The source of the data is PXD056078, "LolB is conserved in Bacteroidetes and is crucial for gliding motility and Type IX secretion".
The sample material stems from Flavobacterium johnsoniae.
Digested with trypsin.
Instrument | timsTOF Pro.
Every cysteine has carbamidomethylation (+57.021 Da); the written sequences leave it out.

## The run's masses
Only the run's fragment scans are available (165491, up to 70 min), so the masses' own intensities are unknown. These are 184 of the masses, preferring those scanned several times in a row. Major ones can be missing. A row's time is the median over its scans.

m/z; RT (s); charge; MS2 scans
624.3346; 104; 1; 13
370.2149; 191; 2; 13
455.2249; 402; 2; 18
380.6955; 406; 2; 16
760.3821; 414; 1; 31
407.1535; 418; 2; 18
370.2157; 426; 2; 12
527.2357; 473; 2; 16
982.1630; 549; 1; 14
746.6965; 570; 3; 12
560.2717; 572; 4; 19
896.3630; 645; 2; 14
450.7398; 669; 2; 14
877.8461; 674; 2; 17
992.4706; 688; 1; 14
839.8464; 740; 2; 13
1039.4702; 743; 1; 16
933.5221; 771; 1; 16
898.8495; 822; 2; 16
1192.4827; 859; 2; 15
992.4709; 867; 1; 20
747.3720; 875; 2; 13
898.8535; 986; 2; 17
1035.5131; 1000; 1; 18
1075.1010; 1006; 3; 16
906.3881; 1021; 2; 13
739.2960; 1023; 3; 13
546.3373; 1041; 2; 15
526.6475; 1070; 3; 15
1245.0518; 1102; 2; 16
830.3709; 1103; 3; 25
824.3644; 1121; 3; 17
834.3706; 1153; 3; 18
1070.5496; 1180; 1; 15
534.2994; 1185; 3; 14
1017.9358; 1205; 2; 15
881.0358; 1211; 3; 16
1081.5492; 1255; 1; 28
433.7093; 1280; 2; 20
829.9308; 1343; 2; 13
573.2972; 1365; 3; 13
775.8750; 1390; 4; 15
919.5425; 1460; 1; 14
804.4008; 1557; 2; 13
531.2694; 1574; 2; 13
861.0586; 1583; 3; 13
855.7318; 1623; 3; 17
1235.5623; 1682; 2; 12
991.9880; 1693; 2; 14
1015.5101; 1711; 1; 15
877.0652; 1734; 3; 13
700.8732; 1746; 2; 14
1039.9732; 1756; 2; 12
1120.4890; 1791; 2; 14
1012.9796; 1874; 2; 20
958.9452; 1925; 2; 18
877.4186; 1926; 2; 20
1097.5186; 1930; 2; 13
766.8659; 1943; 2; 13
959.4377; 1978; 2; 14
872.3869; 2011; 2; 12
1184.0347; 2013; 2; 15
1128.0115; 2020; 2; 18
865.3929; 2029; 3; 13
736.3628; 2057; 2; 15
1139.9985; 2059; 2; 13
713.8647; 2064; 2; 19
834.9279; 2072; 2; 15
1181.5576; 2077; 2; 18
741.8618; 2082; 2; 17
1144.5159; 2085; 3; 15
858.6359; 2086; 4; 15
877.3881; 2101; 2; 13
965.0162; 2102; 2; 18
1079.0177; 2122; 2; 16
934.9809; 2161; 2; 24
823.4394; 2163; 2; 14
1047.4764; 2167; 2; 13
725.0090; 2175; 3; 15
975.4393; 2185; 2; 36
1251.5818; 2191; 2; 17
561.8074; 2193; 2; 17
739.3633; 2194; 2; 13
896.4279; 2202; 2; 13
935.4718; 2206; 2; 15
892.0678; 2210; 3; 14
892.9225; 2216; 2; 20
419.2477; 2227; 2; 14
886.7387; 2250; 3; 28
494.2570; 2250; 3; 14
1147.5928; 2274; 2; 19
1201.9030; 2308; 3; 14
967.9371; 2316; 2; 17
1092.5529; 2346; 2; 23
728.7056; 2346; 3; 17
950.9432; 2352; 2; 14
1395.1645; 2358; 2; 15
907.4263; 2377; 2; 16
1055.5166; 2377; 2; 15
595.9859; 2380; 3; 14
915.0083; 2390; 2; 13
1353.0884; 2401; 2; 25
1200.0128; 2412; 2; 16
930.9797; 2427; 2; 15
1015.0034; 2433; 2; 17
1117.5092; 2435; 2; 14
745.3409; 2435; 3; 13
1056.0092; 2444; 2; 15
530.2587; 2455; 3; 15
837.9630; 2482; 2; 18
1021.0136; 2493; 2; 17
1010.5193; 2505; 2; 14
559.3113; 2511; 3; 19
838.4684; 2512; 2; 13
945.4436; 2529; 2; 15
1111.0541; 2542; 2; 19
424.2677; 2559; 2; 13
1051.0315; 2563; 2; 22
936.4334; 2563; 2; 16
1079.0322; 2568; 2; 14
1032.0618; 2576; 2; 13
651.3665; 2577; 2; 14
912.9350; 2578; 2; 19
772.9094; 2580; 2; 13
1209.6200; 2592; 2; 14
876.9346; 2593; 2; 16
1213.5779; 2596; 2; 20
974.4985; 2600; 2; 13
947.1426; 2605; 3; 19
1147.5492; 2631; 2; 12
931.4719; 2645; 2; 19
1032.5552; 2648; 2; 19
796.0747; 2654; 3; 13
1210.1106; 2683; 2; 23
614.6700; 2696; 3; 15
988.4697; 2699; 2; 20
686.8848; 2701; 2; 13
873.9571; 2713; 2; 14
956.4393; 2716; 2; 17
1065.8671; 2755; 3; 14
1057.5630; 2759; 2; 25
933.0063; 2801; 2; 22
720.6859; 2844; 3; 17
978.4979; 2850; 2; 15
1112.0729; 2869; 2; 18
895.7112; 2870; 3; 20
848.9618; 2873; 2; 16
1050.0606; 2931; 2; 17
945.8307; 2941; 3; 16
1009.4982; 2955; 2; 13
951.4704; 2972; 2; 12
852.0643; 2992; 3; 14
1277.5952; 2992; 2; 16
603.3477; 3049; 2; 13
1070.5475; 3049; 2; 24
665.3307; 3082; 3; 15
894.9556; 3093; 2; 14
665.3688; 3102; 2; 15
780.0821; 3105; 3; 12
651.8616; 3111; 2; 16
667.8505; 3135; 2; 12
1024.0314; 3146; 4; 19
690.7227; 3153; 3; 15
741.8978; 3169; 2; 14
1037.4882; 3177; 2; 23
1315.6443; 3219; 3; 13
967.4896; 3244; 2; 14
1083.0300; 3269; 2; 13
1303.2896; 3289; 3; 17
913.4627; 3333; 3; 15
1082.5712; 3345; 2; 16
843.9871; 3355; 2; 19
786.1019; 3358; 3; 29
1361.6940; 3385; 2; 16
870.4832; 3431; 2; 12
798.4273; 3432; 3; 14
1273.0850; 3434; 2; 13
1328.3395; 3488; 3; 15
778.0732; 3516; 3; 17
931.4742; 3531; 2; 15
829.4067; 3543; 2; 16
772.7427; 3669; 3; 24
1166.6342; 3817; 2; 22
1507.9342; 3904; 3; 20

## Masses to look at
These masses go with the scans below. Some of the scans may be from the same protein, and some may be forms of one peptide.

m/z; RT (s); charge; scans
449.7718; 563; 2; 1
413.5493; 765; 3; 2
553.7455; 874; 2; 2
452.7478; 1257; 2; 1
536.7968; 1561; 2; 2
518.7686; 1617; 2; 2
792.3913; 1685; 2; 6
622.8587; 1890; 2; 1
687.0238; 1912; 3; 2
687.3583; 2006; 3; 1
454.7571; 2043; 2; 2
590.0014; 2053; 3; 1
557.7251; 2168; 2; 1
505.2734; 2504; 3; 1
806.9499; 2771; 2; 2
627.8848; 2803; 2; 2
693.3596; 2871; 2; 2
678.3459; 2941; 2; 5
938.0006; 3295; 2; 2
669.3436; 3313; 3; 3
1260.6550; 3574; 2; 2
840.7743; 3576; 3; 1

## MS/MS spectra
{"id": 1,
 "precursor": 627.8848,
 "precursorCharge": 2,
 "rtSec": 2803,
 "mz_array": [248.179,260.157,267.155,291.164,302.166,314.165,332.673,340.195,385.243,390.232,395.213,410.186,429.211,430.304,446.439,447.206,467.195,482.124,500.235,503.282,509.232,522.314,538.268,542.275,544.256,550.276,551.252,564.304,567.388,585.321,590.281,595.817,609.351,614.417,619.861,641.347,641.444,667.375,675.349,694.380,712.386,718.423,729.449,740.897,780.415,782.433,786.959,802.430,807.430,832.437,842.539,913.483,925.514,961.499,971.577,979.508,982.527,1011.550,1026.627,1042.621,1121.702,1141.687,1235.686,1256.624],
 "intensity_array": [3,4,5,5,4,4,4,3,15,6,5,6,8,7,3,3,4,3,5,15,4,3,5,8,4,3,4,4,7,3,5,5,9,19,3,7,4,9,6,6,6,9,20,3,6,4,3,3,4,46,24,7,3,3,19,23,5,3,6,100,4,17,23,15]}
Peptide candidates:
1. IVAEIDALVLAK | confident
Peak labels:
430.30 → y4
614.42 → y6 +AL
729.45 → y7 +D
842.54 → y8 +I
971.58 → y9 +E
1042.62 → y10 +A
1141.69 → y11 +V
641.35 → b6
712.39 → b7 +A
694.38 → b7-18

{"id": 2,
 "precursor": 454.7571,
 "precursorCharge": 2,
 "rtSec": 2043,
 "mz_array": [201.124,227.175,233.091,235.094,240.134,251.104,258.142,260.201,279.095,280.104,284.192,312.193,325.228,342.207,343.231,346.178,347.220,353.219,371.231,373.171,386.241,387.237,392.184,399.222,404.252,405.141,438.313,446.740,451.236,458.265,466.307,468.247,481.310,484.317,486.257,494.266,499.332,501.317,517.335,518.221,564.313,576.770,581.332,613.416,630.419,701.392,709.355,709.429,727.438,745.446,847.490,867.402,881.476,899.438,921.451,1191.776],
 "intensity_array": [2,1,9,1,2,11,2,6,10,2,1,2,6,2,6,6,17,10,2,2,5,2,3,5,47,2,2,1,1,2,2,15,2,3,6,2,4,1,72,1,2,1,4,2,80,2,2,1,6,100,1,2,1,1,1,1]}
Peptide candidates:
1. YDIIGSIK | confident
Peak labels:
260.20 → y2 +IK
404.25 → y4 +GS
517.34 → y5 +I
630.42 → y6 +I
745.45 → y7 +D
279.10 → b2 +YD
392.18 → b3 +I
386.24 → y4-18
499.33 → y5-18
727.44 → y7-18
251.10 → a2
201.12 → internal-SI
227.18 → internal-II
371.23 → internal-IIGS
399.22 → internal-DIIG

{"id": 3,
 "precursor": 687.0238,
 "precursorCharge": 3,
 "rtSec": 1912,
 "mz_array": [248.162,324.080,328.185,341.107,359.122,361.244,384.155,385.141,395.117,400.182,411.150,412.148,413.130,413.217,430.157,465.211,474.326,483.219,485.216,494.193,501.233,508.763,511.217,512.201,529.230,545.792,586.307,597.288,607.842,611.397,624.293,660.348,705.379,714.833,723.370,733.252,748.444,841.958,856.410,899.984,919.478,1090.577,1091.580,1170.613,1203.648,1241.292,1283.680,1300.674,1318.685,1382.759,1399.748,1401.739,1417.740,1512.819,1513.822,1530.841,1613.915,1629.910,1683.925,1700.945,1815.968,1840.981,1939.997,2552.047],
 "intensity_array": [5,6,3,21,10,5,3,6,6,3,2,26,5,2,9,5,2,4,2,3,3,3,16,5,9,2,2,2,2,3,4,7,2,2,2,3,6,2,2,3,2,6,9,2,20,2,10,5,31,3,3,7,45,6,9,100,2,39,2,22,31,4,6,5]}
Peptide candidates:
1. ENDAVLVDLGNGNHHIITK | confident
Peak labels:
248.16 → y2 +TK
361.24 → y3 +I
474.33 → y4 +I
611.40 → y5 +H
748.44 → y6 +H
1090.58 → y10
545.79 → y10(2+)
1203.65 → y11 +L
1318.69 → y12 +D
1417.74 → y13 +V
1530.84 → y14 +L
1629.91 → y15 +V
1700.95 → y16 +A
1815.97 → y17 +D
359.12 → b3 +END
430.16 → b4 +A
529.23 → b5 +V
856.41 → b8 +LVD
508.76 → y9-17(2+)
1300.67 → y12-18
1399.75 → y13-18
1512.82 → y14-18
1513.82 → y14-17
1683.93 → y16-17
841.96 → y16-18(2+)
899.98 → y17-17(2+)
341.11 → b3-18
412.15 → b4-18
413.13 → b4-17
511.22 → b5-18
512.20 → b5-17
624.29 → b6-18
723.37 → b7-18
501.23 → a5
328.19 → internal-LVD
400.18 → internal-NDAV

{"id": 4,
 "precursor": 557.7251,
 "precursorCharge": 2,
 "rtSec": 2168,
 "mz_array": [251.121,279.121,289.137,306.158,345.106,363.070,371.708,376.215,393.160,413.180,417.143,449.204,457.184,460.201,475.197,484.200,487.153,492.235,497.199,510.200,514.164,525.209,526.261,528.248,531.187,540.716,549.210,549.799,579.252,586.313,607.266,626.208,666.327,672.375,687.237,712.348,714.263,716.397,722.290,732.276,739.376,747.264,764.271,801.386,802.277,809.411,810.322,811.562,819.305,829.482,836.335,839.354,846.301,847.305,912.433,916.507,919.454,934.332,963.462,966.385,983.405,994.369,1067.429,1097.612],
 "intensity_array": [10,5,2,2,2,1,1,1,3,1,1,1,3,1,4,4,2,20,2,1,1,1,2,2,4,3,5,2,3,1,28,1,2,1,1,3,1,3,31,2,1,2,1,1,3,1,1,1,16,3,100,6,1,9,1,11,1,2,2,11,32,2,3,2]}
Peptide candidates:
1. MFNDDWMR | confident
Peak labels:
306.16 → y2 +MR
492.24 → y3 +W
607.27 → y4 +D
722.29 → y5 +D
836.34 → y6 +N
983.41 → y7 +F
279.12 → b2 +MF
393.16 → b3 +N
289.14 → y2-17
819.31 → y6-17
966.39 → y7-17
251.12 → a2
549.21 → p-17(2+)
345.11 → internal-NDD
417.14 → internal-DDW
531.19 → internal-NDDW

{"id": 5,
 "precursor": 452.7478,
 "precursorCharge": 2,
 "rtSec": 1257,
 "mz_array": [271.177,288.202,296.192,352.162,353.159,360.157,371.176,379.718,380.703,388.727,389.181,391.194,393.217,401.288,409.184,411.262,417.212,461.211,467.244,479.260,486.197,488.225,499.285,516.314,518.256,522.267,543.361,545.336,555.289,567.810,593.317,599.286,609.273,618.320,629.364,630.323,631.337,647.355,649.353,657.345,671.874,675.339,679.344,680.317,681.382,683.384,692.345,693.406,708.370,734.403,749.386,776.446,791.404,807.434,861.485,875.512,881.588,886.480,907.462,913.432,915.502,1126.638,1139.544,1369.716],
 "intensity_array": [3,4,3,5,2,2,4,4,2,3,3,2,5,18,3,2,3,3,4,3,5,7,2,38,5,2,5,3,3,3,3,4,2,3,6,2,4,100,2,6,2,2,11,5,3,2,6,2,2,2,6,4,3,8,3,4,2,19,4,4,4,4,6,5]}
Peptide candidates:
1. EKMDILR | probable
Peak labels:
288.20 → y2 +LR
401.29 → y3 +I
516.31 → y4 +D
647.36 → y5 +M
389.18 → b3 +EKM
271.18 → y2-17
499.29 → y4-17
630.32 → y5-17
379.72 → y6-17(2+)
371.18 → b3-18
486.20 → b4-18
599.29 → b5-18
360.16 → internal-MDI

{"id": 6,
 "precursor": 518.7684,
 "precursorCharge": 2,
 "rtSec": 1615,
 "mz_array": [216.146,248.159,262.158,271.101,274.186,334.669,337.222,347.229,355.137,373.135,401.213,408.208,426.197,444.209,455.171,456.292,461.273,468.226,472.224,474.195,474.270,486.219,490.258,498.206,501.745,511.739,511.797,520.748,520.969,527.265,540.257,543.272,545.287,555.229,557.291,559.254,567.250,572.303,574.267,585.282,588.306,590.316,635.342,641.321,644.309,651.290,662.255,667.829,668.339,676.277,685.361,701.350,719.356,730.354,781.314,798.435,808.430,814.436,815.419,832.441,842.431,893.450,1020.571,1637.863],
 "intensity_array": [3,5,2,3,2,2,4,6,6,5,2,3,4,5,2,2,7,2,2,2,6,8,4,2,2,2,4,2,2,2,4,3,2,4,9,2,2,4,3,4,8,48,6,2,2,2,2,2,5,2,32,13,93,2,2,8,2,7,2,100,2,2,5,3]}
Peptide candidates:
1. GFLEENVTK | confident
Peak labels:
248.16 → y2 +TK
347.23 → y3 +V
461.27 → y4 +N
590.32 → y5 +E
719.36 → y6 +E
832.44 → y7 +L
490.26 → y8(2+) +F
572.30 → y5-18
701.35 → y6-18
814.44 → y7-18
815.42 → y7-17
408.21 → y7-17(2+)
373.14 → internal-EEN
444.21 → internal-ENVT
486.22 → internal-LEEN

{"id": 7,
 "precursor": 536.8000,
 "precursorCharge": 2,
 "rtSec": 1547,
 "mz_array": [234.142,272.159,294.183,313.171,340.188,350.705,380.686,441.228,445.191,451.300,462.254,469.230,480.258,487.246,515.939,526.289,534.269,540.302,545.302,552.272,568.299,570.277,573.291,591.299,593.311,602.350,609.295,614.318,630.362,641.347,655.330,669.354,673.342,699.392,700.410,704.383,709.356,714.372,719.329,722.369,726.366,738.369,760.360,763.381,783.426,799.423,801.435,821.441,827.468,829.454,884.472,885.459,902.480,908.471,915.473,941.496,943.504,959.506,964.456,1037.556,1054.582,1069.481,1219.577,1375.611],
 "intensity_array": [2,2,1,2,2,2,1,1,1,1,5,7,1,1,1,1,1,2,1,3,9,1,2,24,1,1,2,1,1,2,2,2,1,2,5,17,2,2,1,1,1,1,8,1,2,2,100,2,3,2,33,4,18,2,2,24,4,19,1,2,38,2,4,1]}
Peptide candidates:
1. LGTPIEEVSK | confident
Peak labels:
234.14 → y2 +SK
462.25 → y4 +EV
591.30 → y5 +E
704.38 → y6 +I
801.44 → y7 +P
902.48 → y8 +T
959.51 → y9 +G
480.26 → y9(2+)
272.16 → b3 +LGT
573.29 → y5-18
783.43 → y7-18
884.47 → y8-18
885.46 → y8-17
941.50 → y9-18
722.37 → b7-18
821.44 → b8-18
908.47 → b9-18
340.19 → internal-PIE
445.19 → internal-EEVS
469.23 → internal-PIEE
568.30 → internal-PIEEV
655.33 → internal-PIEEVS

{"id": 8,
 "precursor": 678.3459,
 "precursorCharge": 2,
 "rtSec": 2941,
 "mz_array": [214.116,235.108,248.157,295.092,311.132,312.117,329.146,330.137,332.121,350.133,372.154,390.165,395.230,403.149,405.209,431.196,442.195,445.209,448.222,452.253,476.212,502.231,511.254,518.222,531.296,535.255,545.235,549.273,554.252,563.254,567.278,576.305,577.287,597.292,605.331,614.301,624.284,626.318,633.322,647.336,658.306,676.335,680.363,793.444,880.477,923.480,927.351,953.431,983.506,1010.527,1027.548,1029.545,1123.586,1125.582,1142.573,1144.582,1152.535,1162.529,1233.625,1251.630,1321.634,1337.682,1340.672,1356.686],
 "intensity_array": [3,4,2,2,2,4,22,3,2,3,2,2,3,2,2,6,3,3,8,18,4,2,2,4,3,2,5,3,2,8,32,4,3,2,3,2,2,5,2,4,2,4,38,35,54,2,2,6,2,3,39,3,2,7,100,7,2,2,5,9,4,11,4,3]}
Peptide candidates:
1. NVDFSLIDGFTK | confident
Peak labels:
248.16 → y2 +TK
395.23 → y3 +F
452.25 → y4 +G
567.28 → y5 +D
680.36 → y6 +I
793.44 → y7 +L
880.48 → y8 +S
1027.55 → y9 +F
1142.57 → y10 +D
214.12 → b2 +NV
329.15 → b3 +D
476.21 → b4 +F
563.25 → b5 +S
676.34 → b6 +L
549.27 → y5-18
1010.53 → y9-17
311.13 → b3-18
312.12 → b3-17
545.24 → b5-18
448.22 → a4
535.26 → a5
235.11 → internal-FS
350.13 → internal-DFS

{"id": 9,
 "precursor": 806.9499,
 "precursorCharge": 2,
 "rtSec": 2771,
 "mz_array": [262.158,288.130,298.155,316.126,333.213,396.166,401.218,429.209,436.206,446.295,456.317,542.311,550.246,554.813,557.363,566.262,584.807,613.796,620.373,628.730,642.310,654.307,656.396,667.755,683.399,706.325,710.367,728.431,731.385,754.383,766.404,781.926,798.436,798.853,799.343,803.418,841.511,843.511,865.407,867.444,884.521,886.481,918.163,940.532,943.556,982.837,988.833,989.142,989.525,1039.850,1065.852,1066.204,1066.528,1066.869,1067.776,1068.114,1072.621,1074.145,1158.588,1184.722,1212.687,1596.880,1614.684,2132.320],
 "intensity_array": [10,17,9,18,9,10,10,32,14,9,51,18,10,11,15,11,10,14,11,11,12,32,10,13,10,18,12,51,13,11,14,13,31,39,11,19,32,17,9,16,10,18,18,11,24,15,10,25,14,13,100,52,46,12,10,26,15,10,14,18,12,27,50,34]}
Peptide candidates:
1. SNNILETIGNTPLVK | probable
Peak labels:
456.32 → y4
557.36 → y5 +T
728.43 → y7 +GN
841.51 → y8 +I
316.13 → b3 +SNN
429.21 → b4 +I
654.31 → b6-17
754.38 → b7-18
867.44 → b8-18
288.13 → a3
798.44 → p-17(2+)

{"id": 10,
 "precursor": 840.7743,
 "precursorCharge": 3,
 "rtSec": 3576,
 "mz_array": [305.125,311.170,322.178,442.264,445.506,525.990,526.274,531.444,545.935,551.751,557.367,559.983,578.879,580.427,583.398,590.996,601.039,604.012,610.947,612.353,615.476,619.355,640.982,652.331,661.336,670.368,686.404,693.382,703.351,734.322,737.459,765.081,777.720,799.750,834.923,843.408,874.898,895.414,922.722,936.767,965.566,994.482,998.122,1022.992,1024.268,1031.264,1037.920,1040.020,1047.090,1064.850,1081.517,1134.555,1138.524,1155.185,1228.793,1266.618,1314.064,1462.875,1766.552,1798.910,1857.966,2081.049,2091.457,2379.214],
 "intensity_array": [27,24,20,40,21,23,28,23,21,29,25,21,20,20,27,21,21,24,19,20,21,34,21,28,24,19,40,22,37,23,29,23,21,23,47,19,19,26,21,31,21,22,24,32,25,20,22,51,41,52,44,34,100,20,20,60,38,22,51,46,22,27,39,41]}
Peptide candidates:
1. ISQIPVVDINGFVGSVDETDLFR | probable
Peak labels:
895.41 → y7
994.48 → y8 +V
1081.52 → y9 +S
1138.52 → y10 +G
834.92 → y15(2+)
1040.02 → y19(2+)
442.26 → b4
737.46 → b7 +PVV
965.57 → b9 +DI
311.17 → b3-18

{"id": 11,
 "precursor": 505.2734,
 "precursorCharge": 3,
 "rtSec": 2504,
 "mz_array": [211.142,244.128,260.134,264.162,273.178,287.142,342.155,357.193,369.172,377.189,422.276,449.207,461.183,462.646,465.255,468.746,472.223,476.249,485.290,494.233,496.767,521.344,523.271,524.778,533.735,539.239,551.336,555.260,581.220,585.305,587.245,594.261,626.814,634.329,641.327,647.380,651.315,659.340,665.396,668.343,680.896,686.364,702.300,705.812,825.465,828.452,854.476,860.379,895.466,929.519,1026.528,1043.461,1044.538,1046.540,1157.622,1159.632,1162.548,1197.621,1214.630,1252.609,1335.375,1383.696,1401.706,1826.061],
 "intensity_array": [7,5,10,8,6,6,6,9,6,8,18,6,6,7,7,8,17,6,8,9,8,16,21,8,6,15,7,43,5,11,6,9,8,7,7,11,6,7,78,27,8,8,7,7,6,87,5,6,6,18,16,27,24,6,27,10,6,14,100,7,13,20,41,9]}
Peptide candidates:
1. IWGIDTYGSVFKK | confident
Peak labels:
422.28 → y3 +FKK
521.34 → y4 +V
665.40 → y6 +GS
828.45 → y7 +Y
929.52 → y8 +T
465.26 → y8(2+)
1044.54 → y9 +D
1157.62 → y10 +I
1214.63 → y11 +G
357.19 → b3 +IWG
585.31 → b5 +ID
686.36 → b6 +T
647.38 → y6-18
1026.53 → y9-18
1197.62 → y11-17
1383.70 → y12-17
668.34 → b6-18
244.13 → internal-GSV
472.22 → internal-WGID

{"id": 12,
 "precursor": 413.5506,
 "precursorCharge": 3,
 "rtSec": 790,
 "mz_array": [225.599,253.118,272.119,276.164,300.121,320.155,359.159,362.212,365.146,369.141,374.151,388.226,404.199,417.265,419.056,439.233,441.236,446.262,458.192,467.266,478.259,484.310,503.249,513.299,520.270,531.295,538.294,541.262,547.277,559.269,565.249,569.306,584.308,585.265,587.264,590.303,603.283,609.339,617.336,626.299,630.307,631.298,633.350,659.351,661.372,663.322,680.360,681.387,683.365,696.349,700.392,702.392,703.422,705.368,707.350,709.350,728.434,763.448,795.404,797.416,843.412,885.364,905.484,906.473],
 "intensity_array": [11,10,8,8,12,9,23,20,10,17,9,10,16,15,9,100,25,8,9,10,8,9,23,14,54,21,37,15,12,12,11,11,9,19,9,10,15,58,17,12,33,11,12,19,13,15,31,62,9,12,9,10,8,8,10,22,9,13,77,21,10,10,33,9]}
Peptide candidates:
1. VTDKDAAVYTR | confident
Peak labels:
276.16 → y2 +TR
439.23 → y3 +Y
538.29 → y4 +V
609.34 → y5 +A
680.36 → y6 +A
795.40 → y7 +D
559.27 → b5
630.31 → b6 +A
905.48 → y8-18
906.47 → y8-17
541.26 → b5-18

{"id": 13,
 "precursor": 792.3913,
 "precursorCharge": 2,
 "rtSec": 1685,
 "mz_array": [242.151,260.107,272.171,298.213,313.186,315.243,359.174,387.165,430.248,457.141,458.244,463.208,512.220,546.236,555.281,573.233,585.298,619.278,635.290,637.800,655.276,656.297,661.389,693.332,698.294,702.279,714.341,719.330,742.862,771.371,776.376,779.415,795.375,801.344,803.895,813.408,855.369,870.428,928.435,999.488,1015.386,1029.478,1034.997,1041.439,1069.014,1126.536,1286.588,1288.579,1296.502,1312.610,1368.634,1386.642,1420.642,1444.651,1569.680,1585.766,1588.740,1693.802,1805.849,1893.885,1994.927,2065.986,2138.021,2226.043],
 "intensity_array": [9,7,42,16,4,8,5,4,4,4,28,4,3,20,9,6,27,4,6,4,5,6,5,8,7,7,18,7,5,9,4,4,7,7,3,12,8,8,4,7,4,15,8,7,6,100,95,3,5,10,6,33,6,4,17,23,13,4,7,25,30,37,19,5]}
Peptide candidates:
1. VVVCPTDVEPTDPR | confident
Peak labels:
272.17 → y2 +PR
585.30 → y5 +PTD
714.34 → y6 +E
813.41 → y7 +V
928.44 → y8 +D
1029.48 → y9 +T
1126.54 → y10 +P
693.33 → y12(2+) +VC
742.86 → y13(2+) +V
298.21 → b3 +VVV
458.24 → b4 +C
771.37 → b7 +PTD
870.43 → b8 +V
999.49 → b9 +E
1312.61 → b12 +PTD
430.25 → a4
260.11 → internal-VC
359.17 → internal-VVC

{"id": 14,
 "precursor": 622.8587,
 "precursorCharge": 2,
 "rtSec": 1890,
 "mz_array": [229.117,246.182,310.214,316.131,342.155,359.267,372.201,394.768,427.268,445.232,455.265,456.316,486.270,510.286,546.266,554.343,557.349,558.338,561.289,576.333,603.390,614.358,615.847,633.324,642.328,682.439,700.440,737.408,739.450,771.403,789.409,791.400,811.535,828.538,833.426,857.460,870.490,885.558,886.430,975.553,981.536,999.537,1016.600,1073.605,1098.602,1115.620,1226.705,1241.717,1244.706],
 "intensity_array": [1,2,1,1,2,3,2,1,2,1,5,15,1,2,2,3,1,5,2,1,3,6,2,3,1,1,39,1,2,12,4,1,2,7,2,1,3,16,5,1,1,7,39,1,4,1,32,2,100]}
Peptide candidates:
1. EVMGKPFPIVK | confident
Peak labels:
246.18 → y2 +VK
359.27 → y3 +I
456.32 → y4 +P
603.39 → y5 +F
700.44 → y6 +P
828.54 → y7 +K
885.56 → y8 +G
1016.60 → y9 +M
558.34 → y10(2+) +V
229.12 → b2 +EV
642.33 → b6
789.41 → b7 +F
999.54 → b9 +PI
1098.60 → b10 +V
981.54 → b9-18
1244.71 → p
310.21 → internal-PIV
455.27 → internal-PFPI

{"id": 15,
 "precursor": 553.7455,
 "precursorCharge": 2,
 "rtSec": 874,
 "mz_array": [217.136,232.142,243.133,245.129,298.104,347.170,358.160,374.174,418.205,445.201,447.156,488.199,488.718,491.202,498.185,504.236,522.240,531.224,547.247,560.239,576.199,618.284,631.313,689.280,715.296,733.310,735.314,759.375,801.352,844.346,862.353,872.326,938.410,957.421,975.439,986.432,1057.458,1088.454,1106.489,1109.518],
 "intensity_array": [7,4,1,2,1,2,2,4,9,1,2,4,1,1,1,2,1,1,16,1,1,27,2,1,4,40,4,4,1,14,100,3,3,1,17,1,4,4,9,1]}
Peptide candidates:
1. MIEDAEADGR | confident
Peak labels:
232.14 → y2 +GR
347.17 → y3 +D
418.21 → y4 +A
547.25 → y5 +E
618.28 → y6 +A
733.31 → y7 +D
862.35 → y8 +E
975.44 → y9 +I
245.13 → b2 +MI
374.17 → b3 +E
560.24 → b5 +DA
689.28 → b6 +E
715.30 → y7-18
844.35 → y8-18
957.42 → y9-18
217.14 → a2
243.13 → internal-IE
358.16 → internal-IED

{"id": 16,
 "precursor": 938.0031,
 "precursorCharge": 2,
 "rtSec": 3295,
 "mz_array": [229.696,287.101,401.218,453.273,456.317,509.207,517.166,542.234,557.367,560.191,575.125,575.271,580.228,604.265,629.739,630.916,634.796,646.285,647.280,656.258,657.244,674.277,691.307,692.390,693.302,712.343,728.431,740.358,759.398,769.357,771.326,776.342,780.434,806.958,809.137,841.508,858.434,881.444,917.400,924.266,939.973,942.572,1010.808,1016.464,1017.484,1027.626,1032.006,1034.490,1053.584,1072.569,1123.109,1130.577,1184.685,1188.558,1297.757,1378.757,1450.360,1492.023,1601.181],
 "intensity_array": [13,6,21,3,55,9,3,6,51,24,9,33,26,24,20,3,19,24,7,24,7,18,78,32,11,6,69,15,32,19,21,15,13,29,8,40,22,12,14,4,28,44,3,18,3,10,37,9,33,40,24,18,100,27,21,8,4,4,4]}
Against scan 9, the neutral mass is about 262.11 Da heavier. The peaks in common include scan 9's y4, y5, y7 and y8. Moved by the same mass: scan 9's b4 to 691.31 (b6 here).
Peptide candidates:
1. DFSNNILETIGNTPLVK | confident
Peak labels:
456.32 → y4
557.37 → y5 +T
728.43 → y7 +GN
841.51 → y8 +I
942.57 → y9 +T
1184.69 → y11 +LE
1297.76 → y12 +I
806.96 → y15(2+) +SNN
691.31 → b6
1034.49 → b9 +LET
1053.58 → y10-18
674.28 → b6-17
1016.46 → b9-18

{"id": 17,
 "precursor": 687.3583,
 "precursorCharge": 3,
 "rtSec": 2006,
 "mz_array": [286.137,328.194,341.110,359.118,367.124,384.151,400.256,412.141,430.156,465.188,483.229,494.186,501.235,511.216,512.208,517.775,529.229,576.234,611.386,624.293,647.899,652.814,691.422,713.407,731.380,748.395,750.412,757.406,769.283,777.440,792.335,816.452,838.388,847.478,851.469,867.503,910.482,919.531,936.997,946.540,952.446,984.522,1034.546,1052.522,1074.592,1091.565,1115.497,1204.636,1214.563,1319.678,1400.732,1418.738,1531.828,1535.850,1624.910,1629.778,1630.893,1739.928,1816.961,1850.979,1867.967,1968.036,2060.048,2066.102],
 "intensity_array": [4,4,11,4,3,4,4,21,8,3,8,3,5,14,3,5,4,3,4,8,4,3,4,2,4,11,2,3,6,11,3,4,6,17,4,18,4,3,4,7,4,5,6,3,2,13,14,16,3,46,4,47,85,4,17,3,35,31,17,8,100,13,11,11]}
Relative to scan 3, the neutral mass is about 1.00 Da heavier. Recurring here: that scan's b3, b4, b5 and y5. Shifted by that mass: scan 3's y10 to 1091.57, y11 to 1204.64, y12 to 1319.68, y13 to 1418.74, y14 to 1531.83.
Peptide candidates:
1. ENDAVLVDLGN[Deamidated]GNHHIITK | likely
2. ENDAVLVDLGNGN[Deamidated]HHIITK | unlikely
The fragments leave the site open.
Peak labels for the first candidate:
611.39 → y5
1034.55 → y9
517.78 → y9(2+)
1091.57 → y10 +G
1204.64 → y11 +L
1319.68 → y12 +D
1418.74 → y13 +V
1531.83 → y14 +L
1630.89 → y15 +V
851.47 → y16(2+) +A
1816.96 → y17 +D
359.12 → b3 +END
430.16 → b4 +A
529.23 → b5 +V
1400.73 → y13-18
757.41 → y14-18(2+)
341.11 → b3-18
412.14 → b4-18
511.22 → b5-18
512.21 → b5-17
624.29 → b6-18
838.39 → b8-18
952.45 → b9-17
501.24 → a5
2060.05 → p

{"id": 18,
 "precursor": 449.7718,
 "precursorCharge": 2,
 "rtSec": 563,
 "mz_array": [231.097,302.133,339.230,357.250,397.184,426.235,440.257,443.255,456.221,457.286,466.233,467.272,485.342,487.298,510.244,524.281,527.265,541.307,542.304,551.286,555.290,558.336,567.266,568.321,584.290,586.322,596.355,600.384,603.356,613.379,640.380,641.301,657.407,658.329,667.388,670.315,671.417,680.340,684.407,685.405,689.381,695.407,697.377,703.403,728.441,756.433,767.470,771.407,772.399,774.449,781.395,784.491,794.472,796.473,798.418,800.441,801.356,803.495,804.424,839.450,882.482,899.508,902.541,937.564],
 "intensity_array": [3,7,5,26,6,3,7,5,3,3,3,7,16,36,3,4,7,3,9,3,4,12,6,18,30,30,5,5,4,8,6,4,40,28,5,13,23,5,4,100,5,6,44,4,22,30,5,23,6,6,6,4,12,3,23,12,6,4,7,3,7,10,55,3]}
Peptide candidates:
1. NVAEKPIK | probable
Peak labels:
357.25 → y3 +PIK
485.34 → y4 +K
784.49 → y7 +VAE
542.30 → b5
767.47 → y7-17
524.28 → b5-18
Apparently also in the isolation window: VTLGNHTR/2 at m/z 449.25, with y4 527.27, y5 584.29, y6 697.38, y7 798.42

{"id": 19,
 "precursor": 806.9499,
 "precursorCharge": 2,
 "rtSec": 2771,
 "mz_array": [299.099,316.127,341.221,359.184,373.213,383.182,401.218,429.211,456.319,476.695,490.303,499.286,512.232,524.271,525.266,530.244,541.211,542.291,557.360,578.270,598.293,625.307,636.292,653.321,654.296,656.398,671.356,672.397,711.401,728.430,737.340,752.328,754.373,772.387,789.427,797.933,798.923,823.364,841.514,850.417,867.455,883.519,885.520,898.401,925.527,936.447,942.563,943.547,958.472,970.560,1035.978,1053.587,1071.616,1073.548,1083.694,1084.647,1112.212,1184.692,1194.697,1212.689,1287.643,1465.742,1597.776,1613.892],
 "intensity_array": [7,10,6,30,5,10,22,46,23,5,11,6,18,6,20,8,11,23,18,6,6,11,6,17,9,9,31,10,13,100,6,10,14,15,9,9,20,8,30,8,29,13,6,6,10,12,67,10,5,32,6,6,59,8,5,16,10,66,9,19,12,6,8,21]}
The same precursor as scan 9 and at about the same time. The peaks in common include that scan's b3, b4, y4, y5, y7 and y8.
Peptide candidates:
1. SNNILETIGNTPLVK | confident
Peak labels:
456.32 → y4
557.36 → y5 +T
728.43 → y7 +GN
841.51 → y8 +I
942.56 → y9 +T
1071.62 → y10 +E
1184.69 → y11 +L
316.13 → b3 +SNN
429.21 → b4 +I
542.29 → b5 +L
772.39 → b7 +ET
711.40 → y7-17
925.53 → y9-17
1053.59 → y10-18
299.10 → b3-17
525.27 → b5-17
653.32 → b6-18
754.37 → b7-18
867.46 → b8-18
401.22 → a4
797.93 → p-18(2+)
341.22 → internal-NIL

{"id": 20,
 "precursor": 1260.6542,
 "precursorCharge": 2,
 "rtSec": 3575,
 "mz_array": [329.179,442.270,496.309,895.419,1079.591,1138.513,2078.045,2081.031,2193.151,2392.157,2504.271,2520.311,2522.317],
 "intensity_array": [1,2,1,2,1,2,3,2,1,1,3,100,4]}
Peptide candidates:
1. ISQIPVVDINGFVGSVDETDLFR | possible
Peak labels:
895.42 → y7
329.18 → b3 +ISQ
442.27 → b4 +I
1079.59 → b10
2520.31 → p

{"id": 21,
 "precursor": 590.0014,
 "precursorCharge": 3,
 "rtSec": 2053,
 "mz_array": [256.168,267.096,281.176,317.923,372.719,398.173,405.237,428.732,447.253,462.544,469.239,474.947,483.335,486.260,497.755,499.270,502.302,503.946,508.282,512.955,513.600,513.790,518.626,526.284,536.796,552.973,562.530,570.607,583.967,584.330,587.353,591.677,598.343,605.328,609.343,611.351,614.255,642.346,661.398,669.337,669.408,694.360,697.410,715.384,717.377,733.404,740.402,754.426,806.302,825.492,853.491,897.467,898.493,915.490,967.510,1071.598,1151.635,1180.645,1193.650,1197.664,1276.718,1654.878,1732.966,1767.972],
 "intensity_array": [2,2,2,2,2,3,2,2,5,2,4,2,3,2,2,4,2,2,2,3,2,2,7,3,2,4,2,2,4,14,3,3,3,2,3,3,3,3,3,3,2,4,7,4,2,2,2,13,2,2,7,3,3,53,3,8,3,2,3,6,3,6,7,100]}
Peptide candidates:
1. ITHFVVGVGT[Dehydrated]GGTISGVGK | possible
2. ITHFVVGVGTGGT[Dehydrated]ISGVGK | unlikely
The fragments leave the site open.
Peak labels for the first candidate:
447.25 → y5
661.40 → y7 +TI
915.49 → y11
1071.60 → y13 +GV
518.63 → y17(3+)
1654.88 → y18 +T
499.27 → b4
598.34 → b5 +V
697.41 → b6 +V
754.43 → b7 +G
853.49 → b8 +V
733.40 → b16(2+)
897.47 → y11-18
584.33 → p-17(3+)
256.17 → internal-VVG

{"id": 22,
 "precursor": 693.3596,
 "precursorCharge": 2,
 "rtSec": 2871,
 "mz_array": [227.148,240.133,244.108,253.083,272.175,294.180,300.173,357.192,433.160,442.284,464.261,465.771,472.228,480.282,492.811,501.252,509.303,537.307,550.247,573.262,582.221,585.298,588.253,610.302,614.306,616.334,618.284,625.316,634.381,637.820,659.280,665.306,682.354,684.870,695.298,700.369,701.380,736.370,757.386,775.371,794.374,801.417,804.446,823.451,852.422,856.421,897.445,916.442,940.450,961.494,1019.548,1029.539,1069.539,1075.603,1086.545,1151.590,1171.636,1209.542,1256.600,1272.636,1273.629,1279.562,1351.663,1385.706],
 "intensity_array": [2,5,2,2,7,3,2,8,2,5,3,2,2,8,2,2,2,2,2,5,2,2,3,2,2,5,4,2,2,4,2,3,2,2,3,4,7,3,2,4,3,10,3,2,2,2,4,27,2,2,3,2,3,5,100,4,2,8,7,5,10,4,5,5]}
Against scan 11, this peptide measures about 128.09 Da lighter. Recurring here: scan 11's b3 and b5. Moved by the same mass: that scan's y3 to 294.18 (y2 here), y6 to 537.31 (y5 here), y7 to 700.37 (y6 here), y8 to 801.42 (y7 here), y9 to 916.44 (y8 here).
Peptide candidates:
1. IWGIDTYGSVFK | confident
Peak labels:
294.18 → y2 +FK
480.28 → y4 +SV
537.31 → y5 +G
700.37 → y6 +Y
801.42 → y7 +T
916.44 → y8 +D
1029.54 → y9 +I
1086.55 → y10 +G
1272.64 → y11 +W
300.17 → b2 +IW
357.19 → b3 +G
585.30 → b5 +ID
682.35 → y6-18
1069.54 → y10-17
272.18 → a2
1385.71 → p
244.11 → internal-WG

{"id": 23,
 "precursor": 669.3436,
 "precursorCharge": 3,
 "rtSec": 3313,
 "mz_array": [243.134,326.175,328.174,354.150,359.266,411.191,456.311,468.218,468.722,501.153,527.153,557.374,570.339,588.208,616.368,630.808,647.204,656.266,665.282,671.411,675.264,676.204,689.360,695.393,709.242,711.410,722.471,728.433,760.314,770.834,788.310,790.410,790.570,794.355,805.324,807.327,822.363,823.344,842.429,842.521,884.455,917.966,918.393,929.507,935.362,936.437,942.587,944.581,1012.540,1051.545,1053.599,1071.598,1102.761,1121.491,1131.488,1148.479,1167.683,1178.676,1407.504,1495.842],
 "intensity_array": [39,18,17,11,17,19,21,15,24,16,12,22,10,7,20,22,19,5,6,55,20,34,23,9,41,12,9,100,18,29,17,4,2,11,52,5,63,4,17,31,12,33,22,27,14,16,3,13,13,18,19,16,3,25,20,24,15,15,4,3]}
Compared with scan 16, this peptide measures about 131.02 Da heavier. Shared peaks include that scan's y4, y5 and y7.
Peptide candidates:
1. MDFSNNILETIGNTPLVK | probable
Peak labels:
359.27 → y3 +LVK
456.31 → y4 +P
557.37 → y5 +T
671.41 → y6 +N
728.43 → y7 +G
1071.60 → y10 +ETI
711.41 → y7-17
1053.60 → y10-18
1167.68 → y11-17
805.32 → b7-17
918.39 → b8-17
1148.48 → b10-17

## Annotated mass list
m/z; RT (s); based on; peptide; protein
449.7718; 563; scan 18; NVAEKPIK; Cystathionine beta-synthase (A0A1M5U9R4)
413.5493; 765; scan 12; VTDKDAAVYTR; Cystathionine beta-synthase (A0A1M5U9R4)
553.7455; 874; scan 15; MIEDAEADGR; Cystathionine beta-synthase (A0A1M5U9R4)
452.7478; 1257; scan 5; EKMDILR; Cystathionine beta-synthase (A0A1M5U9R4)
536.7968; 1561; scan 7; LGTPIEEVSK; Cystathionine beta-synthase (A0A1M5U9R4)
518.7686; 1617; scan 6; GFLEENVTK; Cystathionine beta-synthase (A0A1M5U9R4)
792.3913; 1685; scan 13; VVVCPTDVEPTDPR; Cystathionine beta-synthase (A0A1M5U9R4)
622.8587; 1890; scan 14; EVMGKPFPIVK; Cystathionine beta-synthase (A0A1M5U9R4)
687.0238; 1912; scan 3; ENDAVLVDLGNGNHHIITK; Cystathionine beta-synthase (A0A1M5U9R4)
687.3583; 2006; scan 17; ENDAVLVDLGN[Deamidated]GNHHIITK (site uncertain); Cystathionine beta-synthase (A0A1M5U9R4)
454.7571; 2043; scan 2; YDIIGSIK; Cystathionine beta-synthase (A0A1M5U9R4)
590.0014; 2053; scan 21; ITHFVVGVGT[Dehydrated]GGTISGVGK (uncertain); Cystathionine beta-synthase (A0A1M5U9R4), if the peptide is right
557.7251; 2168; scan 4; MFNDDWMR; Cystathionine beta-synthase (A0A1M5U9R4)
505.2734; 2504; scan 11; IWGIDTYGSVFKK; Cystathionine beta-synthase (A0A1M5U9R4)
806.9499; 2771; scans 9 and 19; SNNILETIGNTPLVK; Cystathionine beta-synthase (A0A1M5U9R4)
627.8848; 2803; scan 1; IVAEIDALVLAK; Cystathionine beta-synthase (A0A1M5U9R4)
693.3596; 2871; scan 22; IWGIDTYGSVFK; Cystathionine beta-synthase (A0A1M5U9R4)
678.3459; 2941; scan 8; NVDFSLIDGFTK; Cystathionine beta-synthase (A0A1M5U9R4)
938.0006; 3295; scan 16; DFSNNILETIGNTPLVK; Cystathionine beta-synthase (A0A1M5U9R4)
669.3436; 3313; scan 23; MDFSNNILETIGNTPLVK; Cystathionine beta-synthase (A0A1M5U9R4)
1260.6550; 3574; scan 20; ISQIPVVDINGFVGSVDETDLFR (uncertain); Cystathionine beta-synthase (A0A1M5U9R4), if the peptide is right
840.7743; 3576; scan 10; ISQIPVVDINGFVGSVDETDLFR; Cystathionine beta-synthase (A0A1M5U9R4)

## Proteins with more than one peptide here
- Scans 1, 2, 3, 4, 5, 6, 7, 8, 9, 10, 11, 12, 13, 14, 15, 16, 17, 18, 19, 22 and 23: 19 peptides of Cystathionine beta-synthase (SAMN05444388_11363, A0A1M5U9R4). These scans cover residues 1-18, 22-33, 51-60, 101-107, 113-126, 202-214, 242-264, 313-320, 323-331, 365-387, 394-422 and 427-453 of its 453 residues. Scans 20 and 21 may belong here too.